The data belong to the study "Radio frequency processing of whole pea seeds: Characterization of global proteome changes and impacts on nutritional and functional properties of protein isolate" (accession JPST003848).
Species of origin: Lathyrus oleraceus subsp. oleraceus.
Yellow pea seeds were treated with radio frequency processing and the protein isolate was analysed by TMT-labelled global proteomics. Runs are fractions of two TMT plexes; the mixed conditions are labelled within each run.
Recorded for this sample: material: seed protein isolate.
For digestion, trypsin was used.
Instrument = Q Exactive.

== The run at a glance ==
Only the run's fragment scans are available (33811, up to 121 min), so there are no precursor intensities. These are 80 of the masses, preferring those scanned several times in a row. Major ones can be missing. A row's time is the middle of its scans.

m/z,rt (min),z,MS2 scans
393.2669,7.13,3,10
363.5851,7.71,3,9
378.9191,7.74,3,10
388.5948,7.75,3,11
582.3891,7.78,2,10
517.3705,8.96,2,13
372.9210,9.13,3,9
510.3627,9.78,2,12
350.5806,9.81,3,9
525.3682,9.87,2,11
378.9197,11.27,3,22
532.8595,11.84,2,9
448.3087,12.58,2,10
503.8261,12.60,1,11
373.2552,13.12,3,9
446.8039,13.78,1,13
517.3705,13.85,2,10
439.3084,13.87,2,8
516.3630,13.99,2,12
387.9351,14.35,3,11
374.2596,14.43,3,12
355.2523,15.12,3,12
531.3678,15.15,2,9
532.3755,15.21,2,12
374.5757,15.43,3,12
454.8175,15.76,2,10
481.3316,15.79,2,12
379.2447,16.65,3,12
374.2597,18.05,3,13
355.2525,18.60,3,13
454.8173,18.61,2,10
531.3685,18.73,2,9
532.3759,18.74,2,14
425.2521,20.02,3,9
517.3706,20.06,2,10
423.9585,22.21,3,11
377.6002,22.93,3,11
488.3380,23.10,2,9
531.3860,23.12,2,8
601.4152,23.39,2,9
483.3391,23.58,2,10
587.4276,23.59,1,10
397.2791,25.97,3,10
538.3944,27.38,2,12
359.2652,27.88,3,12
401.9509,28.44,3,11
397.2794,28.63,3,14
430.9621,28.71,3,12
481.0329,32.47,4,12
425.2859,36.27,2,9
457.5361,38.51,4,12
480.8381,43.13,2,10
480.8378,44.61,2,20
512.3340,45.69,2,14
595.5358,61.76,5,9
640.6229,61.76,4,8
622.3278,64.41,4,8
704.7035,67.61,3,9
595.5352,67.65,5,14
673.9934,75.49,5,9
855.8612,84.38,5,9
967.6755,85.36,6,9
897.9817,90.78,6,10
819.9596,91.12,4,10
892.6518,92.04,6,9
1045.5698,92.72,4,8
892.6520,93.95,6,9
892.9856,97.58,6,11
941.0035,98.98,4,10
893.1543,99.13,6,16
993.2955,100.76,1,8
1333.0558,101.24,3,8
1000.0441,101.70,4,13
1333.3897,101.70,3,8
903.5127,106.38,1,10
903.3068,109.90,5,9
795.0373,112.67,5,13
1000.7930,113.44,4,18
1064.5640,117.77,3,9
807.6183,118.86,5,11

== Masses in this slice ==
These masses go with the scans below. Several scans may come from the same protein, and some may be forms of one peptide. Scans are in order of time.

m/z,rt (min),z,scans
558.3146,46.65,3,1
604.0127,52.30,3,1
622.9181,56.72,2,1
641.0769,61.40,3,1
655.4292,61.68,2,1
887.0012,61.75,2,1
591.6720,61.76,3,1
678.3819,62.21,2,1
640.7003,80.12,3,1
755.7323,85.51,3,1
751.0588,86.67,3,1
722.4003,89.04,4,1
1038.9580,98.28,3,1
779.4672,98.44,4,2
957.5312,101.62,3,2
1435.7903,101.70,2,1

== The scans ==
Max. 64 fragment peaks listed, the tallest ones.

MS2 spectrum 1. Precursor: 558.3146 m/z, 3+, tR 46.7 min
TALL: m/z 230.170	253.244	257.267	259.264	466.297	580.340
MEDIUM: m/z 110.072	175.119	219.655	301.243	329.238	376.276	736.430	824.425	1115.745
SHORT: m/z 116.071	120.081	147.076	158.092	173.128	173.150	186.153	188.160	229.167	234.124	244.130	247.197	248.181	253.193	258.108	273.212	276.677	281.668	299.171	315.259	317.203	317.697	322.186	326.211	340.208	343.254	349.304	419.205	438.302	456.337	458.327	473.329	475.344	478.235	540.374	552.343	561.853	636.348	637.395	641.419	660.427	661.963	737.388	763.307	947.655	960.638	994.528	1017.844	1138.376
Peak identities:
175.119 y1 +R
322.186 y2 +F
636.348 y5 +SLN
737.388 y6 +T
824.425 y7 +S
994.528 y9 +GI
329.238 b1 +[TMT6plex]-V
466.297 b2 +H
580.340 b3 +N
340.208 b4²⁺ +V
736.430 b5 +G
158.092 y1-NH3
419.205 y3-NH3
281.668 b3-H2O²⁺
301.243 a1
438.302 a2
552.343 a3
110.072 imm(H)
120.081 imm(F)
230.170 cleaved tag
Match: [TMT6plex]-VHNVGISTSLNFR (confident)
From: Monocopper oxidase-like protein sku5 (KIW84_042154, A0A9D4XCA5)

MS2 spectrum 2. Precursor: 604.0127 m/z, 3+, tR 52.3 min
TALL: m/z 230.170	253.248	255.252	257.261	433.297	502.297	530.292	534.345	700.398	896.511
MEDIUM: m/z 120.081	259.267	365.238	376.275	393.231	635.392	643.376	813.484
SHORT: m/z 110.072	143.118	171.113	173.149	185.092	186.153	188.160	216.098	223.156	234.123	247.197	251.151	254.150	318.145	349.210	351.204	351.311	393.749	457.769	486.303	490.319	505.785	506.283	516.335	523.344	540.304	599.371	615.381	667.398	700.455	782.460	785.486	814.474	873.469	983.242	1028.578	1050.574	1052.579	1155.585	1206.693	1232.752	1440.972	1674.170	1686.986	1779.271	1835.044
Peak identities:
376.275 y1 +K[TMT6plex]
433.297 y2 +G
534.345 y3 +T
635.392 y4 +T
782.460 y5 +F
896.511 y6 +N
393.231 b1 +[TMT6plex]-Y
530.292 b2 +H
643.376 b3 +L
700.398 b4 +G
813.484 b5 +L
457.769 b6²⁺ +T
1028.578 b7 +N
516.335 y3-H2O
505.785 b7-H2O²⁺
365.238 a1
502.297 a2
615.381 a3
785.486 a5
143.118 LG-CO internal
171.113 LG internal
216.098 TN internal
223.156 HL-CO internal
251.151 HL internal
110.072 imm(H)
120.081 imm(F)
230.170 cleaved tag
Match: [TMT6plex]-YHLGLTNFTTGK[TMT6plex] (confident)
From: small monomeric GTPase (KIW84_040889, A0A9D4X8R2)

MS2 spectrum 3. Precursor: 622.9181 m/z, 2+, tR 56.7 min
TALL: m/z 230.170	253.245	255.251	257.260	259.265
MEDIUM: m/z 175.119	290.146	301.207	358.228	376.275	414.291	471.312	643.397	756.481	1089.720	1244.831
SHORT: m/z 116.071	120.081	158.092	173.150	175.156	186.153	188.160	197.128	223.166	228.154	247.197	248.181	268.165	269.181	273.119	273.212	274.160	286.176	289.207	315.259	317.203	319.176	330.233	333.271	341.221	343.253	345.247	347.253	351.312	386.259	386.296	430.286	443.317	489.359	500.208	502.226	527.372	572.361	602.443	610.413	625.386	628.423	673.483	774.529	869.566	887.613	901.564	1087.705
Peak identities:
376.275 y1 +K[TMT6plex]
489.359 y2 +L
602.443 y3 +L
673.483 y4 +A
774.529 y5 +T
887.613 y6 +I
358.228 b1 +[TMT6plex]-Q
471.312 b2 +I
572.361 b3 +T
643.397 b4 +A
756.481 b5 +L
869.566 b6 +L
625.386 b4-H2O
330.233 a1
443.317 a2
1244.831 parent
230.170 cleaved tag
Match: [TMT6plex]-QITALLK[TMT6plex] (confident)
From: Argonaute 1 (KIW84_013449, A0A9D5BKD1)

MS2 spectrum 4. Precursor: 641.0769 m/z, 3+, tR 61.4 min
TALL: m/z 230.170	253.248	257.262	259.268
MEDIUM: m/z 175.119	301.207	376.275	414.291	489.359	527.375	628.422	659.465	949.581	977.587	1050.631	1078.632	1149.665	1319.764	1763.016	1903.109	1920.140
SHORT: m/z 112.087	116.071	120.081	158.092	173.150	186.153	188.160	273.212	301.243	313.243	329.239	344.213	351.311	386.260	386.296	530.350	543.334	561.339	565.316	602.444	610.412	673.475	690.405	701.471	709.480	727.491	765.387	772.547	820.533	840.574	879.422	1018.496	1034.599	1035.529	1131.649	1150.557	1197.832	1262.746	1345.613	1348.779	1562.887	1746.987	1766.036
Peak identities:
376.275 y1 +K[TMT6plex]
489.359 y2 +L
602.444 y3 +I
659.465 y4 +G
772.547 y5 +I
344.213 b1 +[TMT6plex]-N
701.471 b2 +K[TMT6plex]
977.587 b4 +FE
1078.632 b5 +T
1149.665 b6 +A
1262.746 b7 +I
1319.764 b8 +G
1131.649 b6-H2O
673.475 a2
949.581 a4
1050.631 a5
120.081 imm(F)
230.170 cleaved tag
Match: [TMT6plex]-NK[TMT6plex]FETAIGILK[TMT6plex] (confident)
From: ATP synthase 24 kDa subunit, mitochondrial (KIW84_071369, A0A9D4VI41)
Probable second peptide in the scan: [TMT6plex]-AILTVLK[TMT6plex]PDDRNSFNLER, charge 4, m/z 640.62; its peaks: y1 175.119, b2 414.291, b3 527.375, b4 628.422, b5 727.491, y6 765.387, b6 840.574, y8 1035.529, y9 1150.557, b7 1197.832

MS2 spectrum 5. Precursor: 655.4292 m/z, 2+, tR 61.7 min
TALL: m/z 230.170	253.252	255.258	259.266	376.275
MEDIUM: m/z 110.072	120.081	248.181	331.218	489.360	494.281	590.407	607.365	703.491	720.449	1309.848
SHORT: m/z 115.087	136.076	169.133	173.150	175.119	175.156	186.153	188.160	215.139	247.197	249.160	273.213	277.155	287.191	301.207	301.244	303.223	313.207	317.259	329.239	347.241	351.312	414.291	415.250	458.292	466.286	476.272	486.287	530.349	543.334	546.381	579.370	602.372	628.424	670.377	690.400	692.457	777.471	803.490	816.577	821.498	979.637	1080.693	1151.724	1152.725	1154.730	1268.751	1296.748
Peak identities:
376.275 y1 +K[TMT6plex]
489.360 y2 +L
590.407 y3 +T
703.491 y4 +L
816.577 y5 +L
979.637 y6 +Y
331.218 b1 +[TMT6plex]-T
494.281 b2 +Y
607.365 b3 +L
720.449 b4 +L
821.498 b5 +T
476.272 b2-H2O
803.490 b5-H2O
303.223 a1
466.286 a2
579.370 a3
692.457 a4
1309.848 parent
136.076 imm(Y)
230.170 cleaved tag
Match: [TMT6plex]-TYLLTLK[TMT6plex] (confident)
From: ATP synthase 24 kDa subunit, mitochondrial (KIW84_071369, A0A9D4VI41)

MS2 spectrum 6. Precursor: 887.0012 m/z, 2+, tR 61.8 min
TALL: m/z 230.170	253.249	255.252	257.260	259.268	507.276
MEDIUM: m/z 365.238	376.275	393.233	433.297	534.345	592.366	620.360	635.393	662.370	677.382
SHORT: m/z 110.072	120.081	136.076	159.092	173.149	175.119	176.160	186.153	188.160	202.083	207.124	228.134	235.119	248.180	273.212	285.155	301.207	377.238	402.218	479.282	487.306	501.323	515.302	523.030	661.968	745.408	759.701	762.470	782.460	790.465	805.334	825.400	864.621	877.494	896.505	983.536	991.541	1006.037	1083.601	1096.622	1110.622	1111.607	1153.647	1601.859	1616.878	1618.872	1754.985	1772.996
Peak identities:
376.275 y1 +K[TMT6plex]
433.297 y2 +G
534.345 y3 +T
635.393 y4 +T
782.460 y5 +F
896.505 y6 +N
983.536 y7 +S
1096.622 y8 +L
1153.647 y9 +G
393.233 b1 +[TMT6plex]-Y
507.276 b2 +N
620.360 b3 +L
677.382 b4 +G
790.465 b5 +L
877.494 b6 +S
991.541 b7 +N
365.238 a1
479.282 a2
592.366 a3
762.470 a5
1772.996 parent
285.155 NLG internal
120.081 imm(F)
136.076 imm(Y)
230.170 cleaved tag
Match: [TMT6plex]-YNLGLSNFTTGK[TMT6plex] (confident)
From: a variant or close relative of small monomeric GTPase (KIW84_040889, A0A9D4X8R2)

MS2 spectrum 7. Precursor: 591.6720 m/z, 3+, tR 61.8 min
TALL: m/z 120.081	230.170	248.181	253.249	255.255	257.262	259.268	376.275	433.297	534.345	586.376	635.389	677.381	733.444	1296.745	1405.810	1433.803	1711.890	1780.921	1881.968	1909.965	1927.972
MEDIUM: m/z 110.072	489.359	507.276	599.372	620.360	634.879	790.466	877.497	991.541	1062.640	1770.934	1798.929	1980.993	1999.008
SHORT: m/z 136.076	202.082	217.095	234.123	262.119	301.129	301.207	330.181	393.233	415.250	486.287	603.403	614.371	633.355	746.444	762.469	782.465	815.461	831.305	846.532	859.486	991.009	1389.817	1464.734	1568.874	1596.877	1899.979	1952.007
Same neutral mass as scan 6, in a different charge state and at about the same time. Shared peaks include that scan's b5, b6, b7, y1, y2, y3, y4 and y5.
Peak identities:
376.275 y1 +K[TMT6plex]
433.297 y2 +G
534.345 y3 +T
635.389 y4 +T
782.465 y5 +F
393.233 b1 +[TMT6plex]-Y
507.276 b2 +N
620.360 b3 +L
677.381 b4 +G
790.466 b5 +L
877.497 b6 +S
991.541 b7 +N
859.486 b6-H2O
762.469 a5
120.081 imm(F)
136.076 imm(Y)
230.170 cleaved tag
Match: [TMT6plex]-YNLGLSNFTTGK[TMT6plex] (confident)
From: a variant or close relative of small monomeric GTPase (KIW84_040889, A0A9D4X8R2)

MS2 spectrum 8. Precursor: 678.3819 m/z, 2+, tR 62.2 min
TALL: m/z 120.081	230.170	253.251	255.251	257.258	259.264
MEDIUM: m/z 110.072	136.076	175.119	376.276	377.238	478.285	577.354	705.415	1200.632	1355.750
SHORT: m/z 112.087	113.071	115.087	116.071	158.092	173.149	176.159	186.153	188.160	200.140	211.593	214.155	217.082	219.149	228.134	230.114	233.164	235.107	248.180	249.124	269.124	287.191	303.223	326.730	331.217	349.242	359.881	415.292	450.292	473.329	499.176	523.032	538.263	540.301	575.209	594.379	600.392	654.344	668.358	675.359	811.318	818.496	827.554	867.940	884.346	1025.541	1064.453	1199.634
Peak identities:
175.119 y1 +R
538.263 y4 +FSE
1025.541 y8
331.217 b1 +[TMT6plex]-T
478.285 b2 +F
577.354 b3 +V
705.415 b4 +Q
818.496 b5 +I
158.092 y1-NH3
303.223 a1
450.292 a2
1355.750 parent
112.087 imm(R-NH3)
120.081 imm(F)
230.170 cleaved tag
Match: [TMT6plex]-TFVQIFSER (confident)
From: Annexin (KIW84_010728, A0A9D5BE94)

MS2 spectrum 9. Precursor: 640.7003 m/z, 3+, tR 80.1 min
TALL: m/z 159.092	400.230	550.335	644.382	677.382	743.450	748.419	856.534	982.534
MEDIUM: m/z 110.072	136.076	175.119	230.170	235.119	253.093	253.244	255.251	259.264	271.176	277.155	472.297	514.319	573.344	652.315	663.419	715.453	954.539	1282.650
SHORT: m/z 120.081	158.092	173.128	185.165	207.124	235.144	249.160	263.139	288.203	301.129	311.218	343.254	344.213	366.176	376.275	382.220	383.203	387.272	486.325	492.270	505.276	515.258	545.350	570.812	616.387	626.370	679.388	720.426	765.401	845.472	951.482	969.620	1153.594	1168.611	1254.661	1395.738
Peak identities:
175.119 y1 +R
400.230 y4 +PAG
515.258 y5 +D
652.315 y6 +H
765.401 y7 +L
383.203 y7²⁺
951.482 y8 +W
343.254 b1 +[TMT6plex]-L
472.297 b2 +E
573.344 b3 +T
644.382 b4 +A
743.450 b5 +V
856.534 b6 +L
969.620 b7 +L
158.092 y1-NH3
382.220 y4-H2O
626.370 b4-H2O
545.350 a3
616.387 a4
715.453 a5
253.093 HD internal
366.176 LHD internal
110.072 imm(H)
159.092 imm(W)
230.170 cleaved tag
Match: [TMT6plex]-LETAVLLWLHDPAGR (confident)
From: Annexin (KIW84_010728, A0A9D5BE94)

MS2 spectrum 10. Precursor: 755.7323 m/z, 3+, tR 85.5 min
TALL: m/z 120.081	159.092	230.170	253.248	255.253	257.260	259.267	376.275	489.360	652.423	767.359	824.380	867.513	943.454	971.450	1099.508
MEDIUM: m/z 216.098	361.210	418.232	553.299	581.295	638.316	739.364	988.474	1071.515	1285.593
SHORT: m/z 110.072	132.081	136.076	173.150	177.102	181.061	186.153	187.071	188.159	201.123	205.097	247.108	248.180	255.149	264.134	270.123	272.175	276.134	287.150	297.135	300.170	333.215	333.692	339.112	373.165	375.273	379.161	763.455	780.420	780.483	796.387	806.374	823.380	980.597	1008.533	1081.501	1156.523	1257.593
Peak identities:
376.275 y1 +K[TMT6plex]
489.360 y2 +I
652.423 y3 +Y
780.483 y4 +Q
867.513 y5 +S
980.597 y6 +L
361.210 b1 +[TMT6plex]-M
418.232 b2 +G
581.295 b3 +Y
638.316 b4 +G
767.359 b5 +E
824.380 b6 +G
971.450 b7 +F
1099.508 b8 +Q
1285.593 b9 +W
763.455 y4-NH3
806.374 b6-H2O
1081.501 b8-H2O
333.215 a1
553.299 a3
739.364 a5
796.387 a6
943.454 a7
1071.515 a8
1257.593 a9
177.102 GF-CO internal
187.071 GE internal
201.123 LS internal
205.097 GF internal
216.098 SQ internal
272.175 WL-CO internal
276.134 FQ internal
300.170 WL internal
379.161 SQY internal
120.081 imm(F)
136.076 imm(Y)
159.092 imm(W)
230.170 cleaved tag
Match: [TMT6plex]-MGYGEGFQWLSQYIK[TMT6plex] (confident)
From: small monomeric GTPase (KIW84_040889, A0A9D4X8R2)

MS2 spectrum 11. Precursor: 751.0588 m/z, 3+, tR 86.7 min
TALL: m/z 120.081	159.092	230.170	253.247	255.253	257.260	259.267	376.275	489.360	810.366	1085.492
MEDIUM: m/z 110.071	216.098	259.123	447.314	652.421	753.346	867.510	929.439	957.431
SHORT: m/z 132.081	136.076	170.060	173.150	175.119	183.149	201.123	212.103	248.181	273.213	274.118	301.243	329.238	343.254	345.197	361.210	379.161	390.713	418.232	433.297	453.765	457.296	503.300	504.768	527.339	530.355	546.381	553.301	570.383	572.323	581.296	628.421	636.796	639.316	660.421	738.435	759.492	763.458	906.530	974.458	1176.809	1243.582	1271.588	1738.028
Peak identities:
376.275 y1 +K[TMT6plex]
489.360 y2 +I
652.421 y3 +Y
867.510 y5 +SQ
361.210 b1 +[TMT6plex]-M
418.232 b2 +G
581.296 b3 +Y
753.346 b5 +GD
810.366 b6 +G
957.431 b7 +F
1085.492 b8 +Q
763.458 y4-NH3
553.301 a3
929.439 a7
201.123 LS internal
216.098 SQ internal
379.161 SQY internal
120.081 imm(F)
136.076 imm(Y)
159.092 imm(W)
230.170 cleaved tag
Match: [TMT6plex]-MGYGDGFQWLSQYIK[TMT6plex] (confident)
From: a variant or close relative of small monomeric GTPase (KIW84_040889, A0A9D4X8R2)

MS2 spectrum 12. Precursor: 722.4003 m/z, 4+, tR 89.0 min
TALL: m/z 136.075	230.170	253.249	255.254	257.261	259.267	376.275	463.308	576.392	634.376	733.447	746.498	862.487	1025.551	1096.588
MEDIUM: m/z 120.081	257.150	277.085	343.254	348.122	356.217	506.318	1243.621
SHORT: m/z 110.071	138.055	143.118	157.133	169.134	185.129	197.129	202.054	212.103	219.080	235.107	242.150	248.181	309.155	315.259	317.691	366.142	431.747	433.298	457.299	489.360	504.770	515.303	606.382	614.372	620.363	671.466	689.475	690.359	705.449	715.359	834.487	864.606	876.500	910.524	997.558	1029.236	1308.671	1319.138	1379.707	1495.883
Peak identities:
376.275 y1 +K[TMT6plex]
463.308 y2 +S
576.392 y3 +L
689.475 y4 +I
746.498 y5 +G
343.254 b1 +[TMT6plex]-L
506.318 b2 +Y
634.376 b3 +Q
733.447 b4 +V
862.487 b5 +E
1025.551 b6 +Y
1096.588 b7 +A
1243.621 b8 +M[Oxidation]
671.466 y4-H2O
457.299 y7-NH3²⁺
1308.671 b9-CH4SO
1379.707 b10-CH4SO
315.259 a1
606.382 a3
705.449 a4
834.487 a5
997.558 a6
157.133 AI-CO internal
185.129 AI internal
219.080 AM[Oxidation] internal
235.107 YA internal
242.150 AIG internal
277.085 M[Oxidation]E internal
348.122 AM[Oxidation]E internal
136.075 imm(Y)
230.170 cleaved tag
Match: [TMT6plex]-LYQVEYAM[Oxidation]EAIGNAGTAIGILSK[TMT6plex] (confident)
From: Proteasome subunit alpha type (KIW84_024936, A0A9D4YI37)

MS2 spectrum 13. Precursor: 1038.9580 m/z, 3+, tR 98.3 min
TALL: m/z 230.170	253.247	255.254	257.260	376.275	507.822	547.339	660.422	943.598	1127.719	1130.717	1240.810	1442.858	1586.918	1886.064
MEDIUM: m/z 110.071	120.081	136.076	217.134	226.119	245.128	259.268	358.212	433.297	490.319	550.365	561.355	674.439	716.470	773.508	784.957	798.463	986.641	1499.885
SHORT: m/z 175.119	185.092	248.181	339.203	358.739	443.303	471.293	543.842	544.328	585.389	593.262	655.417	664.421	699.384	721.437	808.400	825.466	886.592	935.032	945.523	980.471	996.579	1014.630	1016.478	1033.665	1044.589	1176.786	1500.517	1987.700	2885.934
Peak identities:
376.275 y1 +K[TMT6plex]
490.319 y2 +N
547.339 y3 +G
660.422 y4 +L
773.508 y5 +I
886.592 y6 +L
1033.665 y7 +F
1130.717 y8 +P
716.470 b2 +[TMT6plex]-K[TMT6plex]E
358.739 b2²⁺
943.598 b4 +LN
1014.630 b5 +A
507.822 b5²⁺
1127.719 b6 +L
1240.810 b7 +L
664.421 b8²⁺ +S
1442.858 b9 +D
1499.885 b10 +G
1586.918 b11 +S
1886.064 b14 +LAD
655.417 b8-H2O²⁺
784.957 b11-H2O²⁺
986.641 a5
217.134 PF-CO internal
245.128 PF internal
358.212 PFL internal
471.293 PFLI internal
120.081 imm(F)
230.170 cleaved tag
Match: [TMT6plex]-K[TMT6plex]ELNALLSDGSLADVPFLILGNK[TMT6plex] (probable)
From: small monomeric GTPase (KIW84_040889, A0A9D4X8R2)

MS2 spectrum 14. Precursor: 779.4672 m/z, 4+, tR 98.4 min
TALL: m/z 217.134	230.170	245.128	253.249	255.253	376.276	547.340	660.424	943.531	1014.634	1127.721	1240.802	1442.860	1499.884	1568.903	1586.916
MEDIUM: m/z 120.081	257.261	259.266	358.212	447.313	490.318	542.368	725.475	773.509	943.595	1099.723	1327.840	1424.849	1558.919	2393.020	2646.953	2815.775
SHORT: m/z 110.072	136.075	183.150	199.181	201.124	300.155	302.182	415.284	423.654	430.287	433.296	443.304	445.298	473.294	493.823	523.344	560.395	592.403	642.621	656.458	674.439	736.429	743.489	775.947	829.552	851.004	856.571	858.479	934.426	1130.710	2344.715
Same neutral mass as scan 13, in a different charge state and at about the same time. Shared peaks include scan 13's b10, b11, y1, y2, y3, y4, y5 and y8.
Peak identities:
376.276 y1 +K[TMT6plex]
490.318 y2 +N
547.340 y3 +G
660.424 y4 +L
773.509 y5 +I
1130.710 y8 +PFL
829.552 b3 +[TMT6plex]-K[TMT6plex]EL
415.284 b3²⁺
943.595 b4 +N
1014.634 b5 +A
1127.721 b6 +L
1240.802 b7 +L
1327.840 b8 +S
1442.860 b9 +D
1499.884 b10 +G
1586.916 b11 +S
943.531 b14²⁺ +LAD
473.294 y2-NH3
1424.849 b9-H2O
1568.903 b11-H2O
1099.723 a6
1558.919 a11
201.124 LS internal
217.134 PF-CO internal
245.128 PF internal
300.155 LAD internal
358.212 PFL internal
120.081 imm(F)
230.170 cleaved tag
Match: [TMT6plex]-K[TMT6plex]ELNALLSDGSLADVPFLILGNK[TMT6plex] (confident)
From: small monomeric GTPase (KIW84_040889, A0A9D4X8R2)

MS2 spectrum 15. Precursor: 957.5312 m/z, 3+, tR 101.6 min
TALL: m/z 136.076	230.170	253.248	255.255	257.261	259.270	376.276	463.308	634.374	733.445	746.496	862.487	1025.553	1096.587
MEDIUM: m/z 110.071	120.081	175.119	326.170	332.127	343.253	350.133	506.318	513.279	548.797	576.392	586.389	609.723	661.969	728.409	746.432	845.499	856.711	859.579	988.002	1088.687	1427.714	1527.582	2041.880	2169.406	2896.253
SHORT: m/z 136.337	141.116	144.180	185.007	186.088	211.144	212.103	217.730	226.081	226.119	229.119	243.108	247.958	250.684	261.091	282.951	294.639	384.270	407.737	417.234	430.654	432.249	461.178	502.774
Relative to scan 12, this peptide measures about 16.00 Da lighter. The peaks in common include scan 12's b4, b5, b6, b7, y1, y2, y3 and y5.
Peak identities:
376.276 y1 +K[TMT6plex]
463.308 y2 +S
576.392 y3 +L
746.496 y5 +GI
859.579 y6 +I
1088.687 y9 +GTA
343.253 b1 +[TMT6plex]-L
506.318 b2 +Y
634.374 b3 +Q
733.445 b4 +V
862.487 b5 +E
1025.553 b6 +Y
1096.587 b7 +A
1427.714 b10 +MEA
186.088 NA internal
229.119 VE internal
243.108 GNA internal
261.091 ME internal
332.127 AME internal
136.076 imm(Y)
230.170 cleaved tag
Match: [TMT6plex]-LYQVEYAMEAIGNAGTAIGILSK[TMT6plex] (confident)
From: Proteasome subunit alpha type (KIW84_024936, A0A9D4YI37)

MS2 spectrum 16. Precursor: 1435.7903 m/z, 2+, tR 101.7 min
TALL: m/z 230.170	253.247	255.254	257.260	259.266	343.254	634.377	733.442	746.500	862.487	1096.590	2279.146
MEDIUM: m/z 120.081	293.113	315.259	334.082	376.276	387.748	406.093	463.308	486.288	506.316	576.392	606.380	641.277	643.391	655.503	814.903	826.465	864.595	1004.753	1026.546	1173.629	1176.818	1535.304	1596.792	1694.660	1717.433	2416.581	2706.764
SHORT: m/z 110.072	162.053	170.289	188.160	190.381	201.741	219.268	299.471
Same neutral mass as scan 15, in a different charge state and at about the same time. Recurring here: that scan's b3, b4, b5, b7, y1, y2, y3 and y5.
Peak identities:
376.276 y1 +K[TMT6plex]
463.308 y2 +S
576.392 y3 +L
746.500 y5 +GI
343.254 b1 +[TMT6plex]-L
506.316 b2 +Y
634.377 b3 +Q
733.442 b4 +V
862.487 b5 +E
1096.590 b7 +YA
315.259 a1
606.380 a3
230.170 cleaved tag
Match: [TMT6plex]-LYQVEYAMEAIGNAGTAIGILSK[TMT6plex] (probable)
From: Proteasome subunit alpha type (KIW84_024936, A0A9D4YI37)

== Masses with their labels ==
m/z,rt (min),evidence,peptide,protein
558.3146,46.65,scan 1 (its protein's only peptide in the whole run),[TMT6plex]-VHNVGISTSLNFR,Monocopper oxidase-like protein sku5 (A0A9D4XCA5) (rests on one peptide)
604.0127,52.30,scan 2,[TMT6plex]-YHLGLTNFTTGK[TMT6plex],small monomeric GTPase (A0A9D4X8R2)
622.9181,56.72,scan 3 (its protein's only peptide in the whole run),[TMT6plex]-QITALLK[TMT6plex],Argonaute 1 (A0A9D5BKD1) (rests on one peptide)
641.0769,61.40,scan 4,[TMT6plex]-NK[TMT6plex]FETAIGILK[TMT6plex],"ATP synthase 24 kDa subunit, mitochondrial (A0A9D4VI41)"
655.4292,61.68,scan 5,[TMT6plex]-TYLLTLK[TMT6plex],"ATP synthase 24 kDa subunit, mitochondrial (A0A9D4VI41)"
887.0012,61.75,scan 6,[TMT6plex]-YNLGLSNFTTGK[TMT6plex],a variant or close relative of small monomeric GTPase (A0A9D4X8R2)
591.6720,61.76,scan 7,[TMT6plex]-YNLGLSNFTTGK[TMT6plex],a variant or close relative of small monomeric GTPase (A0A9D4X8R2)
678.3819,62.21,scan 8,[TMT6plex]-TFVQIFSER,Annexin (A0A9D5BE94)
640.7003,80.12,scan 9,[TMT6plex]-LETAVLLWLHDPAGR,Annexin (A0A9D5BE94)
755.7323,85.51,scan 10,[TMT6plex]-MGYGEGFQWLSQYIK[TMT6plex],small monomeric GTPase (A0A9D4X8R2)
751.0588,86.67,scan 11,[TMT6plex]-MGYGDGFQWLSQYIK[TMT6plex],a variant or close relative of small monomeric GTPase (A0A9D4X8R2)
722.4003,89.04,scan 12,[TMT6plex]-LYQVEYAM[Oxidation]EAIGNAGTAIGILSK[TMT6plex],Proteasome subunit alpha type (A0A9D4YI37)
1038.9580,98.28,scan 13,[TMT6plex]-K[TMT6plex]ELNALLSDGSLADVPFLILGNK[TMT6plex],small monomeric GTPase (A0A9D4X8R2)
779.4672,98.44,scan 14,[TMT6plex]-K[TMT6plex]ELNALLSDGSLADVPFLILGNK[TMT6plex],small monomeric GTPase (A0A9D4X8R2)
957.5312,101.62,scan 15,[TMT6plex]-LYQVEYAMEAIGNAGTAIGILSK[TMT6plex],Proteasome subunit alpha type (A0A9D4YI37)
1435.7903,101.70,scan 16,[TMT6plex]-LYQVEYAMEAIGNAGTAIGILSK[TMT6plex],Proteasome subunit alpha type (A0A9D4YI37)

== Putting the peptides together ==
- Scans 2, 6, 7, 10, 11, 13 and 14: 5 peptides of small monomeric GTPase (KIW84_040889, A0A9D4X8R2) or of its close relatives.
- Scans 4 and 5: 2 peptides of ATP synthase 24 kDa subunit, mitochondrial (KIW84_071369, A0A9D4VI41). These scans cover residues 143-153 and 206-212 of its 328 residues.
- Scans 8 and 9: 2 peptides of Annexin (KIW84_010728, A0A9D5BE94). These scans cover residues 73-87 and 188-196 of its 315 residues.